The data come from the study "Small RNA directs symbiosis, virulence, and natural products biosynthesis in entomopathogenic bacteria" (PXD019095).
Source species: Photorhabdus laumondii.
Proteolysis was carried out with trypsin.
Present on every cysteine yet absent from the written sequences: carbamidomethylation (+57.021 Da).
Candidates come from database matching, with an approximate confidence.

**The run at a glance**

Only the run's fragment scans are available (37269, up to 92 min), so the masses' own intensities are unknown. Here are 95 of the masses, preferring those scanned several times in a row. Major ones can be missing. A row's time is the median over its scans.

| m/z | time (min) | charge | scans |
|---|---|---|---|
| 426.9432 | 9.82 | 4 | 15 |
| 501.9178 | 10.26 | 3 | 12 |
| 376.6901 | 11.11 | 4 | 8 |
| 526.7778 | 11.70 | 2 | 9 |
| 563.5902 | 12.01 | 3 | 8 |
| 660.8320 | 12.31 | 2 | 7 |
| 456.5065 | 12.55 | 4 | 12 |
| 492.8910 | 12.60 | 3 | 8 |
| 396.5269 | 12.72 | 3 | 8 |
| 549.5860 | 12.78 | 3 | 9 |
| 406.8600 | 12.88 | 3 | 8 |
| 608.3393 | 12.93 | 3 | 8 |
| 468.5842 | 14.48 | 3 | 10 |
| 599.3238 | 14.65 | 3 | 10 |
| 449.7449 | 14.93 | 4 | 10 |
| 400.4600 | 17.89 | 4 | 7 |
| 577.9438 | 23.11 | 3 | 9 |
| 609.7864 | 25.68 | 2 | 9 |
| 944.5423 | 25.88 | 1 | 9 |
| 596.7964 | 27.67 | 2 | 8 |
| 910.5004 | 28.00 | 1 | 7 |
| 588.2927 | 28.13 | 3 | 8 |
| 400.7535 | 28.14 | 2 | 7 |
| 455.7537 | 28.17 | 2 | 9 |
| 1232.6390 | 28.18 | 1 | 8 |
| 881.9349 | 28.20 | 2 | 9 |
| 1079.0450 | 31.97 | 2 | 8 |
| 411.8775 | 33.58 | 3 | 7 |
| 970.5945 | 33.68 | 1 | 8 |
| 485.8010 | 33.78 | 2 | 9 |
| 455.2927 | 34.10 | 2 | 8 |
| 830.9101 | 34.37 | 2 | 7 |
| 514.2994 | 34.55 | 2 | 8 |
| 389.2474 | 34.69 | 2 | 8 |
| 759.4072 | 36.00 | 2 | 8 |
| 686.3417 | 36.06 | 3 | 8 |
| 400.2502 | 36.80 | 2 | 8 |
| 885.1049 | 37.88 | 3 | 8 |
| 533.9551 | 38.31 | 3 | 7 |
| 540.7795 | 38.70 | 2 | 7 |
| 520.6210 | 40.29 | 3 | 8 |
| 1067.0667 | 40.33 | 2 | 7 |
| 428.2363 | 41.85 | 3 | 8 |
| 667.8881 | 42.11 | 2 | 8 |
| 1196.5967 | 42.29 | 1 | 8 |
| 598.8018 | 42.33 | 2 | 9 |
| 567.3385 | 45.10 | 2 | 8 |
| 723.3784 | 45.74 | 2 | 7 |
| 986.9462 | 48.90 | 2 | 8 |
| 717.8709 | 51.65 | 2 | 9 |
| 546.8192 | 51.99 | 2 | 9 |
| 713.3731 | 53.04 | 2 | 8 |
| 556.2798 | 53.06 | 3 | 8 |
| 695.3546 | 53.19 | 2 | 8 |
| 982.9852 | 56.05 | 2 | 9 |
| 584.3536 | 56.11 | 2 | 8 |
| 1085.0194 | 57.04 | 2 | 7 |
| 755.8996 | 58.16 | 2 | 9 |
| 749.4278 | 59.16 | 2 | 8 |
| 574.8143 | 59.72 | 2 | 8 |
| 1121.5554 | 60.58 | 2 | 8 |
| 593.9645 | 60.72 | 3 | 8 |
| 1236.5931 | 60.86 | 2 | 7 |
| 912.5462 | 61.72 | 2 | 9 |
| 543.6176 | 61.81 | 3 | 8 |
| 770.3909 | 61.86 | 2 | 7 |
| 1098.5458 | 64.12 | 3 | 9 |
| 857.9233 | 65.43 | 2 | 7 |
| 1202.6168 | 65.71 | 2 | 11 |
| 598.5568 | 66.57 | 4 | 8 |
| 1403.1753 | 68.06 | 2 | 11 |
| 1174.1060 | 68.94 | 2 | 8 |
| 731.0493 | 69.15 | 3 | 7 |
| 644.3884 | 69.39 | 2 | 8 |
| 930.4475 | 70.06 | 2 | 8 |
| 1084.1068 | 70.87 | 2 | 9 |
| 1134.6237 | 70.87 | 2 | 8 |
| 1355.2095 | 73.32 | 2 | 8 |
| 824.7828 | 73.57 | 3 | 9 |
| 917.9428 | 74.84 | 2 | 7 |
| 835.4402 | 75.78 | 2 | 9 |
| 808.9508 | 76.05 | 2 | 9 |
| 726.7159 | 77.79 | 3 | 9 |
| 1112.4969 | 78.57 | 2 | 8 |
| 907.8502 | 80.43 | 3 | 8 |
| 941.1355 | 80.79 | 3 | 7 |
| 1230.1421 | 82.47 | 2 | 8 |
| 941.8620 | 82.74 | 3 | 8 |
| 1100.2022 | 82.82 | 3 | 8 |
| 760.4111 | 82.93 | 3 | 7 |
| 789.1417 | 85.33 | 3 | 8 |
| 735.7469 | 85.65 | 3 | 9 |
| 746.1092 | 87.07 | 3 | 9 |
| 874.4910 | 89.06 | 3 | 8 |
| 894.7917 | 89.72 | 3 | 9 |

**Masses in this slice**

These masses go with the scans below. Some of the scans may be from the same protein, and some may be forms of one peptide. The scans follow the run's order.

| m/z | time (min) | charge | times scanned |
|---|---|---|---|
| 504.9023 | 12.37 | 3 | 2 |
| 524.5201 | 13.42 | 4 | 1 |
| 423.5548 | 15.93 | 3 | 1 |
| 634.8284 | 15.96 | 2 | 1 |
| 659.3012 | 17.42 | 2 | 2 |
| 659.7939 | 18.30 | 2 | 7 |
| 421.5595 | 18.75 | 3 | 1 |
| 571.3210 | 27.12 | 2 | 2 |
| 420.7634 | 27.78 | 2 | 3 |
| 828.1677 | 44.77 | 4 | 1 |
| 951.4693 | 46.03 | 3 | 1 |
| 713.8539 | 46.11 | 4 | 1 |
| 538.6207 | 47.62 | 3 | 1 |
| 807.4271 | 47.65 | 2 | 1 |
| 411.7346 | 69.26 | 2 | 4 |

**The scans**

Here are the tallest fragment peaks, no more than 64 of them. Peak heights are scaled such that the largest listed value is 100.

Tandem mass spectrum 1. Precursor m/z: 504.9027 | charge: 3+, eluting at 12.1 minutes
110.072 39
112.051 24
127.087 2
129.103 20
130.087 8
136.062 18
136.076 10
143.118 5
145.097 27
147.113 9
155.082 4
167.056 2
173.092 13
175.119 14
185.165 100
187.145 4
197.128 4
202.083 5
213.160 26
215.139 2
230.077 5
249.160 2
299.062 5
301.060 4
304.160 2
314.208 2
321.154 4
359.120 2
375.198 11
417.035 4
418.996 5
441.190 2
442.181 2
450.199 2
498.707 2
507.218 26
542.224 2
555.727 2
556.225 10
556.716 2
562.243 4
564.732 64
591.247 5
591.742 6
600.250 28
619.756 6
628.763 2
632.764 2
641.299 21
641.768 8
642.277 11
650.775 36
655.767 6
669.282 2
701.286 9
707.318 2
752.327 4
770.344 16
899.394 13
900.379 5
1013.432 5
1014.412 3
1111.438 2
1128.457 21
Fragment assignments: no ion series assigned
Matches: none found
A peptide near this m/z would explain some peaks: VITANNEEHEAER, 3+, precursor 504.57. Ions: y1 175.119, b2 213.160, y2 304.160, b3 314.208, y3 375.198, y5 641.299, y6 770.344, y7 899.394, y8 1013.432

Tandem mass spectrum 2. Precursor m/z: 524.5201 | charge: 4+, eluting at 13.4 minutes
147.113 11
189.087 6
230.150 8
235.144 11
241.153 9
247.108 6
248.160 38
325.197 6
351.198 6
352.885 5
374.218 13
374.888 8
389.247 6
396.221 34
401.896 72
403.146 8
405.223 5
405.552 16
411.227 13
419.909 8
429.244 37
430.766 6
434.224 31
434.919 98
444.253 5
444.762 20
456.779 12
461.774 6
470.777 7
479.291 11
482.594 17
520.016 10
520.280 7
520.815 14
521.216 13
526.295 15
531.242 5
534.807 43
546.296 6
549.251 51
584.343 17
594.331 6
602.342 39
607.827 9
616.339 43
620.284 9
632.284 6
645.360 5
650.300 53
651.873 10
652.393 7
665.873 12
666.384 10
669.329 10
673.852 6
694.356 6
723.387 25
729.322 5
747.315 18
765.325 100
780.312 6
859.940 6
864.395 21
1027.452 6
Fragment assignments:
ion	m/z
y1	147.113
y2	248.160
y4	434.224
y5	549.251
y6	650.300
y7	765.325
y8	864.395
y9	1027.452
b3	325.197
b4 2+	241.153
b7 2+	389.247
b8 2+	470.777
b9 2+	534.807
b10 2+	616.339
b10 3+	411.227
b11 2+	665.873
b11 3+	444.253
b12 2+	723.387
b12 3+	482.594
b15 2+	859.940
y2-H2O	230.150
y5-H2O	531.242
y6-H2O	632.284
y7-H2O	747.315
b8-H2O 2+	461.774
b9-NH3 2+	526.295
b10-NH3 2+	607.827
precursor-H2O 4+	520.016
int. TN[+0.9840]GE	403.146
b11 2+ isotope	666.384
Matches:
1. RPARPAKYQYVDTN[+0.9840]GETK, 99%
Source protein: DNA-binding protein (GPY51_17440, A0A6L9JMI1)

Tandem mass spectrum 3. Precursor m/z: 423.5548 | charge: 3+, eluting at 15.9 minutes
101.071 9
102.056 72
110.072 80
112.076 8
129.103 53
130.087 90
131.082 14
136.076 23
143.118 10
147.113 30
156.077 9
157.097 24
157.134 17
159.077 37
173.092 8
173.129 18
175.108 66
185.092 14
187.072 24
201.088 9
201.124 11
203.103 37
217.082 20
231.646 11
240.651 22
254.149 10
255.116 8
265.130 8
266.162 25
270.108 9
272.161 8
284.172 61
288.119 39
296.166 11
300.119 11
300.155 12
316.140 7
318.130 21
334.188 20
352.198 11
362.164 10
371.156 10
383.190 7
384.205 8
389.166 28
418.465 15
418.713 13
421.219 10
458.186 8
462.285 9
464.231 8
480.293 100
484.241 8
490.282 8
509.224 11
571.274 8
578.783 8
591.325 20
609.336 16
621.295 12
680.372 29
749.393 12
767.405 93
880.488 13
Fragment assignments:
ion	m/z
y1	147.113
y2	284.172
y4	480.293
y4 2+	240.651
y5	609.336
y6	680.372
y7	767.405
y7 2+	384.205
y8	880.488
b2	203.103
b3	318.130
b4	389.166
y1-H2O	129.103
y1-NH3	130.087
y2-H2O	266.162
y4-H2O	462.285
y5-H2O	591.325
y5-H2O 2+	296.166
y7-H2O	749.393
b2-H2O	185.092
b3-H2O	300.119
b4-H2O	371.156
b5-H2O	484.241
b6-H2O	571.274
a2	175.108
int. SA-CO	131.082
int. SA	159.077
int. AE-CO	173.092
int. IS-CO	173.129
int. DA	187.072
int. AE	201.088
int. IS	201.124
int. TD	217.082
int. AIS-H2O	254.149
int. TDA-H2O	270.108
int. AIS	272.161
int. TDA	288.119
int. DAI	300.155
int. PVH	334.188
Imm-E	102.056
Imm-H	110.072
Matches:
1. TTDAISAEPVHK, 99%
Source protein: Thiol:disulfide interchange protein DsbD (dsbD, Q7MZX2)

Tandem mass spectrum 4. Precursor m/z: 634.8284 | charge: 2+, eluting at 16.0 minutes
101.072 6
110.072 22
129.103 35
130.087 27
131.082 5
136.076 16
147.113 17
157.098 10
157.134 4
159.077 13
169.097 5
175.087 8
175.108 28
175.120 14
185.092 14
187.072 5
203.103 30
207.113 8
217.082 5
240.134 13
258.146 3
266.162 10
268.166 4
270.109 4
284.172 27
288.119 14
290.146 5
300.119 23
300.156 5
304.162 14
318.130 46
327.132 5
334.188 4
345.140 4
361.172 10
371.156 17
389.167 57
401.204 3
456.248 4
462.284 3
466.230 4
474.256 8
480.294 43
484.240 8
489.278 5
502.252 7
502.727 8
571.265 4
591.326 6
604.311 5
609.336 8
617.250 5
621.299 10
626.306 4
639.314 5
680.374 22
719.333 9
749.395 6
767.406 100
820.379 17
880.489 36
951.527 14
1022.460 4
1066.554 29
Same neutral mass as scan 3, at another charge and at about the same time. The peaks in common include scan 3's b4, y1, y2, y4, y5, y6, y7 and y8.
Fragment assignments:
ion	m/z
y1	147.113
y2	284.172
y4	480.294
y5	609.336
y6	680.374
y7	767.406
y8	880.489
y9	951.527
y10	1066.554
b2	203.103
b3	318.130
b4	389.167
b5	502.252
y1-H2O	129.103
y1-NH3	130.087
y2-H2O	266.162
y4-H2O	462.284
y5-H2O	591.326
y7-H2O	749.395
b2-H2O	185.092
b3-H2O	300.119
b4-H2O	371.156
b5-H2O	484.240
a2	175.108
a4	361.172
a5	474.256
int. SA-CO	131.082
int. SA	159.077
int. DA	187.072
int. TD	217.082
int. TDA-H2O	270.109
int. TDA	288.119
int. DAI	300.156
int. PVH	334.188
int. TDAI	401.204
Imm-H	110.072
Matches:
1. TTDAISAEPVHK, 99%
Source protein: Thiol:disulfide interchange protein DsbD (dsbD, Q7MZX2)

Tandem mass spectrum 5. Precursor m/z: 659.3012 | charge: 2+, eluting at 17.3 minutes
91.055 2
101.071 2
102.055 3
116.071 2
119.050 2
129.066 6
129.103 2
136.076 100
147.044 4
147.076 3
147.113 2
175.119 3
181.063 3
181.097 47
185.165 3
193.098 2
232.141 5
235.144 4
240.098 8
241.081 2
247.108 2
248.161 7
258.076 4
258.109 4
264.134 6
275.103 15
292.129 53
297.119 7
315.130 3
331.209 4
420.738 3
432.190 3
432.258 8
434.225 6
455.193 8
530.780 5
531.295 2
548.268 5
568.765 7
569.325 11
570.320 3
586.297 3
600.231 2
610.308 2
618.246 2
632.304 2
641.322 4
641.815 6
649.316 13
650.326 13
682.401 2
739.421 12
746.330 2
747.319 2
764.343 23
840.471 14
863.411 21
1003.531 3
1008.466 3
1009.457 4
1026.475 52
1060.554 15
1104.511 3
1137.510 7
Relative to scan 2, this peptide measures about 777.46 Da lighter. Recurring here: scan 2's y1, y2 and y4.
Fragment assignments:
ion	m/z
y1	147.113
y2	248.161
y4	434.225
y5	548.268
y6	649.316
y7	764.343
y8	863.411
y9	1026.475
b2	292.129
b3	455.193
y1-H2O	129.103
y7-H2O	746.330
y7-NH3	747.319
y9-H2O	1008.466
y9-NH3	1009.457
y10-NH3	1137.510
y10-H2O 2+	568.765
b2-NH3	275.103
a2	264.134
Imm-Q	101.071
Imm-E	102.055
Imm-Y	136.076
Matches:
1. YQYVDTNGETK, 99%
Source protein: DNA-binding protein (GPY51_17440, A0A6L9JMI1)

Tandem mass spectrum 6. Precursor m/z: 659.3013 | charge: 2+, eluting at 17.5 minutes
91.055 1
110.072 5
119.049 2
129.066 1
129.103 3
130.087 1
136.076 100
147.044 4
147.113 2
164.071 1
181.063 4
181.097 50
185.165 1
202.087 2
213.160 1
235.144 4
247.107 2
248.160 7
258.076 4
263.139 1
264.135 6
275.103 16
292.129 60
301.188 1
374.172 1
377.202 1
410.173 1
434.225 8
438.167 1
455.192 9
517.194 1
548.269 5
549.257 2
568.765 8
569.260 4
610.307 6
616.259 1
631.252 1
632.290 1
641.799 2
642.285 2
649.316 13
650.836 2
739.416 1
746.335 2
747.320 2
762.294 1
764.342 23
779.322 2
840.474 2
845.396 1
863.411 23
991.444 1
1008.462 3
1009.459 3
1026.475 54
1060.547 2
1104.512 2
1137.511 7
Same precursor as scan 5 and at about the same time. Shared peaks include that scan's y1, y2, y4, y5, y6, y7, y8 and y9.
Fragment assignments:
ion	m/z
y1	147.113
y2	248.160
y3	377.202
y4	434.225
y5	548.269
y6	649.316
y7	764.342
y8	863.411
y9	1026.475
b2	292.129
b3	455.192
y1-H2O	129.103
y1-NH3	130.087
y6-NH3	632.290
y7-H2O	746.335
y7-NH3	747.320
y8-H2O	845.396
y9-H2O	1008.462
y10-NH3	1137.511
y10-H2O 2+	568.765
y10-NH3 2+	569.260
b2-NH3	275.103
b3-NH3	438.167
a2	264.135
int. YV-CO	235.144
int. YV	263.139
Imm-Y	136.076
y9-H2O isotope	1009.459
Matches:
1. YQYVDTNGETK, 99%
Source protein: DNA-binding protein (GPY51_17440, A0A6L9JMI1)

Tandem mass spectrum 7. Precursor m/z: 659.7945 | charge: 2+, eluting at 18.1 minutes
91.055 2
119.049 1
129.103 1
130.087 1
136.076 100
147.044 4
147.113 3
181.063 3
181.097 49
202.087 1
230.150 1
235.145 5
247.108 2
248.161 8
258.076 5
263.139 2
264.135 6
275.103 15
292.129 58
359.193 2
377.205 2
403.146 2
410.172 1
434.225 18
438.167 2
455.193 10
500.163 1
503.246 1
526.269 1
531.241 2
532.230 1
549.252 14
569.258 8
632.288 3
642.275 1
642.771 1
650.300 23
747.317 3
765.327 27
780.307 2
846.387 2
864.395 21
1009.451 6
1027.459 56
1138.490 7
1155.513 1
Compared with scan 6, the neutral mass is about 0.99 Da heavier. Recurring here: that scan's b2, b3, y1, y2, y3 and y4. Shifted by that mass: scan 6's y5 to 549.252, y6 to 650.300, y7 to 765.327, y8 to 864.395, y9 to 1027.459.
Fragment assignments:
ion	m/z
y1	147.113
y2	248.161
y3	377.205
y4	434.225
y5	549.252
y6	650.300
y7	765.327
y8	864.395
y9	1027.459
y10	1155.513
b2	292.129
b3	455.193
y1-H2O	129.103
y1-NH3	130.087
y2-H2O	230.150
y3-H2O	359.193
y5-H2O	531.241
y5-NH3	532.230
y6-H2O	632.288
y7-H2O	747.317
y8-H2O	846.387
y9-H2O	1009.451
y10-NH3	1138.490
y10-H2O 2+	569.258
b2-NH3	275.103
b3-NH3	438.167
a2	264.135
int. YV-CO	235.145
int. YV	263.139
int. TN[+0.9840]GE	403.146
Imm-Y	136.076
Matches:
1. YQYVDTN[+0.9840]GETK, 99%
Source protein: DNA-binding protein (GPY51_17440, A0A6L9JMI1)

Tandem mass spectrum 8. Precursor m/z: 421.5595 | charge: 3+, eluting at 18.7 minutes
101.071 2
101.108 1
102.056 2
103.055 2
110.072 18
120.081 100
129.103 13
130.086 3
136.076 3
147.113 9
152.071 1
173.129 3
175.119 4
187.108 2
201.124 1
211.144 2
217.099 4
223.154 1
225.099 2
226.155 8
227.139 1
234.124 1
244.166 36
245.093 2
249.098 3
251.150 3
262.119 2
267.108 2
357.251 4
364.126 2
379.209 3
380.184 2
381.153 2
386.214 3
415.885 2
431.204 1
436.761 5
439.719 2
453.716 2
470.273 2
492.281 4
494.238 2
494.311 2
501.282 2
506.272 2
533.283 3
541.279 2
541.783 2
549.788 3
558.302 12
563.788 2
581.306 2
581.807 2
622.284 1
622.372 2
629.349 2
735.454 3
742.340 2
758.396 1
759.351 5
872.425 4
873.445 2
Fragment assignments:
ion	m/z
y1	147.113
y2	244.166
y3	357.251
y4	494.311
y5	622.372
y6	735.454
y7 2+	436.761
y8 2+	501.282
y9 2+	558.302
b2	262.119
b7 2+	453.716
y1-H2O	129.103
y1-NH3	130.086
y2-H2O	226.155
y2-NH3	227.139
y8-H2O 2+	492.281
b2-NH3	245.093
a2	234.124
precursor-NH3 3+	415.885
int. LP	211.144
int. HL-CO	223.154
int. EH-H2O	249.098
int. HL	251.150
int. EH	267.108
int. HLQ	379.209
int. NEH	381.153
int. NEHL	494.238
Imm-Q	101.071
Imm-K	101.108
Imm-E	102.056
Imm-H	110.072
Imm-F	120.081
Matches:
1. FNEHLQHLPK, 99%
Source protein: Thiol:disulfide interchange protein DsbD (dsbD, Q7MZX2)

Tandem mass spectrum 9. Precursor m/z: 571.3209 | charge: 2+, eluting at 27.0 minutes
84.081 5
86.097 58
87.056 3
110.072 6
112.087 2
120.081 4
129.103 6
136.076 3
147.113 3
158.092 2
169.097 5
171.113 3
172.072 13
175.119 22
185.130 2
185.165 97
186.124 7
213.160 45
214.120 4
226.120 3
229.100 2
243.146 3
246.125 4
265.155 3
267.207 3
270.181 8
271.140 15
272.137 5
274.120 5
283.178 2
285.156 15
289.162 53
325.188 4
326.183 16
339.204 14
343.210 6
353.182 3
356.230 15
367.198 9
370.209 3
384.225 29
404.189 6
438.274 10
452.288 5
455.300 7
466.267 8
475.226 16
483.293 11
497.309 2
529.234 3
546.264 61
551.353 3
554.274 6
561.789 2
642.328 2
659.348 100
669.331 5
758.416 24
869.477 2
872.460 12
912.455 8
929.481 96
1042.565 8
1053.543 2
Fragment assignments:
ion	m/z
y1	175.119
y2	289.162
y3	404.189
y4	475.226
y5	546.264
y6	659.348
y7	758.416
y8	872.460
y9	929.481
y10	1042.565
b2	213.160
b3	270.181
b4	384.225
b5	483.293
y1-NH3	158.092
y2-NH3	272.137
y5-NH3	529.234
y6-NH3	642.328
y9-NH3	912.455
b4-NH3	367.198
b5-NH3	466.267
a2	185.165
a4	356.230
a5	455.300
int. LG	171.113
int. GN	172.072
int. IA	185.130
int. NV-CO	186.124
int. NV	214.120
int. GNV	271.140
int. LGN	285.156
Imm-L/I	86.097
Imm-N	87.056
Imm-R-NH3	112.087
Matches:
1. VLGNVIAADNR, 99%
Source protein: Small-conductance mechanosensitive channel (mscS, A0A6L9JPS6)

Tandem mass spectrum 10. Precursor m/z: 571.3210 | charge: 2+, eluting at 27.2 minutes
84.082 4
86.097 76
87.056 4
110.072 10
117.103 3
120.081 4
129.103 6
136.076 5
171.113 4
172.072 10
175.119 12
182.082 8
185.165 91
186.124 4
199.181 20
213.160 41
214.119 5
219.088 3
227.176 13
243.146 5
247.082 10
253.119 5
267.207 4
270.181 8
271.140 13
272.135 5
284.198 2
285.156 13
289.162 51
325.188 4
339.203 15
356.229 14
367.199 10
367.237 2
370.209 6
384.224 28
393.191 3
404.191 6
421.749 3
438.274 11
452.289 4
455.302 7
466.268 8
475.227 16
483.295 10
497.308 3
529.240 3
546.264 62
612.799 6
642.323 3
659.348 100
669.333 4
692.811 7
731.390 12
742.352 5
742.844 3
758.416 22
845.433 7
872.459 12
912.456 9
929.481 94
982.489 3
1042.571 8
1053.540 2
Same precursor as scan 9 and at about the same time. The peaks in common include scan 9's y3, y4, y5, y6, y7, y8, y9 and y10.
Fragment assignments:
ion	m/z
y1	175.119
y2	289.162
y3	404.191
y4	475.227
y5	546.264
y6	659.348
y7	758.416
y8	872.459
y9	929.481
y10	1042.571
b2	213.160
b3	270.181
b4	384.224
b5	483.295
y2-NH3	272.135
y5-NH3	529.240
y6-NH3	642.323
y9-NH3	912.456
b4-NH3	367.199
b5-NH3	466.268
a2	185.165
a4	356.229
a5	455.302
int. LG	171.113
int. GN	172.072
int. NV-CO	186.124
int. NV	214.119
int. GNV	271.140
int. VIA	284.198
int. LGN	285.156
Imm-L/I	86.097
Imm-N	87.056
Matches:
1. VLGNVIAADNR, 99%
Source protein: Small-conductance mechanosensitive channel (mscS, A0A6L9JPS6)

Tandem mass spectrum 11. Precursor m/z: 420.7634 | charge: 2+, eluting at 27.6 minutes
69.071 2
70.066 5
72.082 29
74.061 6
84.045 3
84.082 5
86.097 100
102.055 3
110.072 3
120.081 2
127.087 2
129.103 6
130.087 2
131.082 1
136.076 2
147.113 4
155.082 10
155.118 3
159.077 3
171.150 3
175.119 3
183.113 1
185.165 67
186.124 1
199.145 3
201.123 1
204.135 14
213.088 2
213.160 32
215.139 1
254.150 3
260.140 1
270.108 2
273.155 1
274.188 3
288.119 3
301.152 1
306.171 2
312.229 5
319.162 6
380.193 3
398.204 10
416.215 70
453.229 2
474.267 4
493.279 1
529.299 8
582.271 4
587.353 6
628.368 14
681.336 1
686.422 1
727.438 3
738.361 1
Fragment assignments:
ion	m/z
y1	147.113
y2	204.135
y3	319.162
y4	416.215
y5	529.299
y6	628.368
y7	727.438
b2	213.160
b3	312.229
y1-H2O	129.103
y1-NH3	130.087
y2-H2O	186.124
y3-H2O	301.152
y4-H2O	398.204
y6-NH3 2+	306.171
a2	185.165
int. VV-CO	171.150
int. VV	199.145
int. PN[+0.9840]	213.088
int. PN[+0.9840]G	270.108
Imm-P	70.066
Imm-V	72.082
Imm-K-NH3	84.082
Imm-L/I	86.097
Matches:
1. IVVIPN[+0.9840]GK, 99%
Source protein: Small-conductance mechanosensitive channel (mscS, A0A6L9JPS6)

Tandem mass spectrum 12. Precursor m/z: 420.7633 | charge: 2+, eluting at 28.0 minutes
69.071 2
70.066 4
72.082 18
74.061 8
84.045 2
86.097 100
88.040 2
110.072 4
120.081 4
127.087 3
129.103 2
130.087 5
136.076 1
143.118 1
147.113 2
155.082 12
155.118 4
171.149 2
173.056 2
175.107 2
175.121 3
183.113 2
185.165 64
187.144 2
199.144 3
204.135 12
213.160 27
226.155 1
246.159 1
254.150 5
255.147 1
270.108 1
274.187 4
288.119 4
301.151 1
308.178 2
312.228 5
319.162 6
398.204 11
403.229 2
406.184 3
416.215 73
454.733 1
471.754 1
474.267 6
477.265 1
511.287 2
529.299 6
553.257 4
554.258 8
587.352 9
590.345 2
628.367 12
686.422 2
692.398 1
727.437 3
The same precursor as scan 11 and at about the same time. The peaks in common include that scan's b3, y1, y2, y3, y4, y5, y6 and y7.
Fragment assignments:
ion	m/z
y1	147.113
y2	204.135
y3	319.162
y4	416.215
y5	529.299
y6	628.367
y7	727.437
b2	213.160
b3	312.228
y1-H2O	129.103
y1-NH3	130.087
y3-H2O	301.151
y4-H2O	398.204
a2	185.165
int. VV-CO	171.149
int. N[+0.9840]G	173.056
int. VV	199.144
int. PN[+0.9840]G	270.108
Imm-P	70.066
Imm-V	72.082
Imm-L/I	86.097
Matches:
1. IVVIPN[+0.9840]GK, 99%
Source protein: Small-conductance mechanosensitive channel (mscS, A0A6L9JPS6)

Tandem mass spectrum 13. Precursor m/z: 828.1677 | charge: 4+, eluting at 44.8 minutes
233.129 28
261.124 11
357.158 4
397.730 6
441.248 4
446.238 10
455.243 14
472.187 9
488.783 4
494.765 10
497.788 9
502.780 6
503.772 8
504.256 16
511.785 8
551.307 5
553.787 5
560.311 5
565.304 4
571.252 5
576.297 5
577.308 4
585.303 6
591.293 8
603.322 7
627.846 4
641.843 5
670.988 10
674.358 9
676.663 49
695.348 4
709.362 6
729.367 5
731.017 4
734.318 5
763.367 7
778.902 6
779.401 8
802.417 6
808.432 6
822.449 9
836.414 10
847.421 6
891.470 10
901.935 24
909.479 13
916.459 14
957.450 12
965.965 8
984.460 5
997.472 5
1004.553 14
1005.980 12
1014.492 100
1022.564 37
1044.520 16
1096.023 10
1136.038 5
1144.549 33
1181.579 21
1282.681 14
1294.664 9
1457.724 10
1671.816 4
Fragment assignments:
ion	m/z
y4	504.256
y5	603.322
y6	674.358
y7	802.417
y8	916.459
y9	1044.520
y10	1181.579
y10 2+	591.293
y11	1294.664
y12	1457.724
y12 2+	729.367
y13 2+	778.902
y14	1671.816
y14 2+	836.414
y15 2+	901.935
y16 2+	965.965
y17 2+	1014.492
y17 3+	676.663
y18 2+	1096.023
y18 3+	731.017
y19 2+	1144.549
y19 3+	763.367
b6	709.362
b7	822.449
b8	909.479
b8 2+	455.243
b9	1022.564
b9 2+	511.785
b10 2+	560.311
b11	1282.681
b11 2+	641.843
y16-NH3 2+	957.450
y17-NH3 2+	1005.980
y19-NH3 2+	1136.038
b5-H2O	577.308
b8-H2O	891.470
b8-H2O 2+	446.238
b9-H2O	1004.553
b9-H2O 2+	502.780
b10-H2O 2+	551.307
int. PY-CO	233.129
int. PY	261.124
int. PQM	357.158
int. PQMD	472.187
int. PQMDV	571.252
int. PQMDVY	734.318
y13 2+ isotope	779.401
Matches:
1. TLDKHNISIPYPQMDVYLHQNQAVSQNR, 99%
Source protein: Small-conductance mechanosensitive channel (mscS, A0A6L9JPS6)

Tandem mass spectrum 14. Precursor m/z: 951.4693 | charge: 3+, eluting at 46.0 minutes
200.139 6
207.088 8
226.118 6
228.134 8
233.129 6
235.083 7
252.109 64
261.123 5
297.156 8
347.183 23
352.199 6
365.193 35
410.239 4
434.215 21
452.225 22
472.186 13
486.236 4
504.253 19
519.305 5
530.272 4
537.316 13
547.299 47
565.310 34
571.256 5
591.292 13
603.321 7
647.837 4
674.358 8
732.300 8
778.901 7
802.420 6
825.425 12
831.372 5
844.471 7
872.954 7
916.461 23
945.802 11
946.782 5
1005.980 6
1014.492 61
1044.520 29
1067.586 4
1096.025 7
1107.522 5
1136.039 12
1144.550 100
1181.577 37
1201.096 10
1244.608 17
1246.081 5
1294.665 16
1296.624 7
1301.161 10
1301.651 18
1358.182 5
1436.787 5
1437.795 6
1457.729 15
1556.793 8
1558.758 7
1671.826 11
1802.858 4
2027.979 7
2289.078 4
Against scan 13, this peptide measures about 457.26 Da lighter. Shared peaks include scan 13's y8, y9, y11, y12, y13 2+, y17 2+, y18 2+ and y19 2+. Shifted by that mass: scan 13's b6 to 252.109 (b2 here), b7 to 365.193 (b3 here), b8 to 452.225 (b4 here), b9 to 565.310 (b5 here), b11 to 825.425 (b7 here).
Fragment assignments:
ion	m/z
y4	504.253
y5	603.321
y6	674.358
y7	802.420
y8	916.461
y9	1044.520
y11	1294.665
y11 2+	647.837
y12	1457.729
y13	1556.793
y13 2+	778.901
y15	1802.858
y17	2027.979
y17 2+	1014.492
y18 2+	1096.025
y19 2+	1144.550
y20 2+	1201.096
y21 2+	1244.608
y22 2+	1301.161
y23 2+	1358.182
b2	252.109
b3	365.193
b4	452.225
b5	565.310
b7	825.425
b10	1181.577
b10 2+	591.292
b14	1671.826
y4-H2O	486.236
y17-NH3 2+	1005.980
y19-NH3 2+	1136.039
b2-NH3	235.083
b3-H2O	347.183
b4-H2O	434.215
b5-H2O	547.299
a5	537.316
precursor-NH3 3+	945.802
int. NI-CO	200.139
int. PQ	226.118
int. NI	228.134
int. PY-CO	233.129
int. PY	261.123
int. PQMD	472.186
int. PQMDV	571.256
int. PYPQMD	732.300
y22 2+ isotope	1301.651
Matches:
1. HNISIPYPQMDVYLHQNQAVSQNR, 99%
Source protein: Small-conductance mechanosensitive channel (mscS, A0A6L9JPS6)

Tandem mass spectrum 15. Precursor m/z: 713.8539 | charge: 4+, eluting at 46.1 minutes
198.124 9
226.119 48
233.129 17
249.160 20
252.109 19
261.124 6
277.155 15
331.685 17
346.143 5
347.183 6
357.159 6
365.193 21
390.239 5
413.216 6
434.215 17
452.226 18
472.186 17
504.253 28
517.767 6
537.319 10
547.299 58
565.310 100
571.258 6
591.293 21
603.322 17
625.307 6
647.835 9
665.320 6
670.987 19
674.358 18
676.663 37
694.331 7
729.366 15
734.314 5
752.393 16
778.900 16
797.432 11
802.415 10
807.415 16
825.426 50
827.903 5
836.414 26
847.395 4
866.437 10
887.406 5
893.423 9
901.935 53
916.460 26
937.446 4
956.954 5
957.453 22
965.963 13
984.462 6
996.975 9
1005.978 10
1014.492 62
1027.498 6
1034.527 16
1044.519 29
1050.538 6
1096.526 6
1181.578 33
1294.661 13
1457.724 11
Same neutral mass as scan 14, at another charge and at about the same time. Recurring here: that scan's y7, y8, y9, y11, y11 2+, y12, y13 2+ and y17 2+.
Fragment assignments:
ion	m/z
y4	504.253
y5	603.322
y6	674.358
y7	802.415
y8	916.460
y9	1044.519
y11	1294.661
y11 2+	647.835
y12	1457.724
y12 2+	729.366
y13 2+	778.900
y15 2+	901.935
y16 2+	965.963
y17 2+	1014.492
y17 3+	676.663
b2	252.109
b3	365.193
b4	452.226
b5	565.310
b6 2+	331.685
b7	825.426
b7 2+	413.216
b9	1050.538
b10	1181.578
b10 2+	591.293
b14 2+	836.414
y9-NH3	1027.498
y16-H2O 2+	956.954
y16-NH3 2+	957.453
y17-NH3 2+	1005.978
b3-H2O	347.183
b4-H2O	434.215
b5-H2O	547.299
b7-H2O	807.415
b14-NH3 2+	827.903
a5	537.319
a7	797.432
int. PQ-CO	198.124
int. PQ	226.119
int. PY-CO	233.129
int. PY	261.124
int. MDV	346.143
int. PQM	357.159
int. PQMD	472.186
int. PQMDV	571.258
int. PQMDVY	734.314
Matches:
1. HNISIPYPQMDVYLHQNQAVSQNR, 99%
Source protein: Small-conductance mechanosensitive channel (mscS, A0A6L9JPS6)
Further peaks fit a co-eluting peptide: YIILQQFSNPANPEIHEK, 3+, precursor 714.37. Ions: b2 277.155, b3 390.239, y6 752.393, y7 866.437, y9 1034.527

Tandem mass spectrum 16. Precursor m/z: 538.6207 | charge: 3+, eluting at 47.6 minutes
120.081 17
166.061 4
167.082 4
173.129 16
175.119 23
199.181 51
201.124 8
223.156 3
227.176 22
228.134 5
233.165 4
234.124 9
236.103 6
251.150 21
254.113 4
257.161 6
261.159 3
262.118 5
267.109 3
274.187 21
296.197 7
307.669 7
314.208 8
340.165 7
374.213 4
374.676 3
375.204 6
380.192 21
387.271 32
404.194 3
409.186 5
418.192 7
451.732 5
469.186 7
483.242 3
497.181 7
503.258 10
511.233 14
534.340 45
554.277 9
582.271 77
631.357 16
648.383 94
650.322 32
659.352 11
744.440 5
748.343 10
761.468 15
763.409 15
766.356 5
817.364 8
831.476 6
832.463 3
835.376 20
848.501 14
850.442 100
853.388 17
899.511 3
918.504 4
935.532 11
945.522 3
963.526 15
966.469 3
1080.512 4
Fragment assignments:
ion	m/z
y1	175.119
y2	274.187
y3	387.271
y4	534.340
y5	648.383
y6	761.468
y7	848.501
y8	935.532
b2	251.150
b3	380.192
b4	511.233
b5	582.271
b6 2+	340.165
b7	766.356
b8	853.388
b9	966.469
b10	1080.512
y2-NH3	257.161
y5-NH3	631.357
y6-NH3	744.440
y7-NH3	831.476
y8-NH3	918.504
b7-H2O	748.343
b7-H2O 2+	374.676
b8-H2O	835.376
b8-H2O 2+	418.192
a2	223.156
a4	483.242
a5	554.277
int. SL-CO	173.129
int. SL	201.124
int. LN	228.134
int. FI-CO	233.165
int. NF-CO	234.124
int. FI	261.159
int. NF	262.118
int. HE	267.109
int. LNF	375.204
int. HEMA	469.186
Imm-F	120.081
Matches:
1. LHEMAPSSLNFIVR, 99%
Source protein: Small-conductance mechanosensitive channel (mscS, A0A6L9JPS6)
Further peaks fit a co-eluting peptide: ILSLFEQAR, 2+, precursor 538.81. Ions: b2 227.176, b3 314.208, y3 374.213, y4 503.258, y5 650.322, y6 763.409, y7 850.442, y8 963.526

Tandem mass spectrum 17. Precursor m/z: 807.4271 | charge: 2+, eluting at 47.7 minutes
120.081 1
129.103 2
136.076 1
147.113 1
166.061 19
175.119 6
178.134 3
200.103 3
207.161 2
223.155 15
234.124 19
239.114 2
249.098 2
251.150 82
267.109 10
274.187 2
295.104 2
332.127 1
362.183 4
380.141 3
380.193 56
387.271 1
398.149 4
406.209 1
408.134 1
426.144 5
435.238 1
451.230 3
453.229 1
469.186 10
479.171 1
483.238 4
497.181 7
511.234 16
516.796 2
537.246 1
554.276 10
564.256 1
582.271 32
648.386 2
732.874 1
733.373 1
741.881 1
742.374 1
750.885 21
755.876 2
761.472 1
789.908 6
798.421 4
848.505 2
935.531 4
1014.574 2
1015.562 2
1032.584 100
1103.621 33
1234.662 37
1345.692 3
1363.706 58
Same neutral mass as scan 16, at another charge and at about the same time. The peaks in common include scan 16's b5, y1, y2, y3, y5, y6, y7 and y8.
Fragment assignments:
ion	m/z
y1	175.119
y2	274.187
y3	387.271
y5	648.386
y6	761.472
y7	848.505
y8	935.531
y9	1032.584
y9 2+	516.796
y10	1103.621
y11	1234.662
y12	1363.706
y13 2+	750.885
b2	251.150
b3	380.193
b4	511.234
b5	582.271
y9-H2O	1014.574
y9-NH3	1015.562
y12-H2O	1345.692
y13-H2O 2+	741.881
y13-NH3 2+	742.374
b3-H2O	362.183
b5-H2O	564.256
a2	223.155
a4	483.238
a5	554.276
precursor-H2O 2+	798.421
int. HE-CO	239.114
int. HE-H2O	249.098
int. HE	267.109
int. EMA	332.127
int. HEM-H2O	380.141
int. HEM	398.149
int. HEMA	469.186
Imm-F	120.081
Matches:
1. LHEMAPSSLNFIVR, 99%
Source protein: Small-conductance mechanosensitive channel (mscS, A0A6L9JPS6)

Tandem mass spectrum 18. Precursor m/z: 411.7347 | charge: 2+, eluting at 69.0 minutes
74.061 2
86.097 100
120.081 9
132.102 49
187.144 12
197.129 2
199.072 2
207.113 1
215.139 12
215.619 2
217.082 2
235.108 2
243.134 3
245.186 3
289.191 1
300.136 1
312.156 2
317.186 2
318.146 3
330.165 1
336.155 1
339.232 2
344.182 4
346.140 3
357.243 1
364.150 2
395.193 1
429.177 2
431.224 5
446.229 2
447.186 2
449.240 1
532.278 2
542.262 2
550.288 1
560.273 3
Fragment assignments:
ion	m/z
y1	132.102
y2	245.186
b2	215.139
b3	344.182
b2-H2O	197.129
b5-H2O	560.273
a1	74.061
a2	187.144
int. ES-H2O	199.072
int. SF-CO	207.113
int. ES	217.082
int. SF	235.108
int. LE	243.134
int. LES-H2O	312.156
int. LES	330.165
int. ESF-H2O	346.140
int. ESF	364.150
Imm-L/I	86.097
Imm-F	120.081
Matches:
1. TLESFLL, 99%
Source protein: DNA-binding protein (GPY51_17440, A0A6L9JMI1)

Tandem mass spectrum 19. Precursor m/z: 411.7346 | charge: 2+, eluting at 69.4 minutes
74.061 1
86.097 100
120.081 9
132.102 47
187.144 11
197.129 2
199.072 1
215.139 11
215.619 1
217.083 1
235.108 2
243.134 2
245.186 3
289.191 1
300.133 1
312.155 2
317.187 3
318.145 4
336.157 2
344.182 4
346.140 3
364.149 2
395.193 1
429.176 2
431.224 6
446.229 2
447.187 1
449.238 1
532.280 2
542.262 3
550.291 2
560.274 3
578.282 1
The same precursor as scan 18 and at about the same time. The peaks in common include that scan's b2, b3, y1 and y2.
Fragment assignments:
ion	m/z
y1	132.102
y2	245.186
b2	215.139
b3	344.182
b5	578.282
b2-H2O	197.129
b5-H2O	560.274
a1	74.061
a2	187.144
a5	550.291
int. ES-H2O	199.072
int. ES	217.083
int. SF	235.108
int. LE	243.134
int. ESF-H2O	346.140
int. ESF	364.149
Imm-L/I	86.097
Imm-F	120.081
Matches:
1. TLESFLL, 99%
Source protein: DNA-binding protein (GPY51_17440, A0A6L9JMI1)

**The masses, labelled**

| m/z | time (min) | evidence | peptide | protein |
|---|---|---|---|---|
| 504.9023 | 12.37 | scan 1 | unknown | - |
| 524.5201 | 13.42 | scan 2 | RPARPAKYQYVDTN[+0.9840]GETK | DNA-binding protein (A0A6L9JMI1) |
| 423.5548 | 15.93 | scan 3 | TTDAISAEPVHK | dsbD |
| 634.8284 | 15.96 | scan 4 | TTDAISAEPVHK | dsbD |
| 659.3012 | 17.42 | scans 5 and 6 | YQYVDTNGETK | DNA-binding protein (A0A6L9JMI1) |
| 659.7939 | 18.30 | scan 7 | YQYVDTN[+0.9840]GETK | DNA-binding protein (A0A6L9JMI1) |
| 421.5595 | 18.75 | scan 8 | FNEHLQHLPK | dsbD |
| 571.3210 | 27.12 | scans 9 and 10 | VLGNVIAADNR | mscS |
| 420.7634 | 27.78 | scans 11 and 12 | IVVIPN[+0.9840]GK | mscS |
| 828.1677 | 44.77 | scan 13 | TLDKHNISIPYPQMDVYLHQNQAVSQNR | mscS |
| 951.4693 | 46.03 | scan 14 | HNISIPYPQMDVYLHQNQAVSQNR | mscS |
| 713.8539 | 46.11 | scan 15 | HNISIPYPQMDVYLHQNQAVSQNR | mscS |
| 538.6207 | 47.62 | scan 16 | LHEMAPSSLNFIVR | mscS |
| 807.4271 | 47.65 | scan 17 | LHEMAPSSLNFIVR | mscS |
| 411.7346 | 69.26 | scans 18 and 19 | TLESFLL | DNA-binding protein (A0A6L9JMI1) |

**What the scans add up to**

- Scans 2, 5, 6, 7, 18 and 19: 3 peptides of DNA-binding protein (GPY51_17440, A0A6L9JMI1). These scans cover residues 89-106 and 128-134 of its 134 residues.
- Scans 3, 4 and 8: 2 peptides of Thiol:disulfide interchange protein DsbD (dsbD, Q7MZX2). These scans cover residues 150-161 and 566-575 of its 575 residues.
- Scans 9, 10, 11, 12, 13, 14, 15, 16 and 17: 5 peptides of Small-conductance mechanosensitive channel (mscS, A0A6L9JPS6). These scans cover residues 162-169, 204-214, 225-238 and 260-287 of its 290 residues.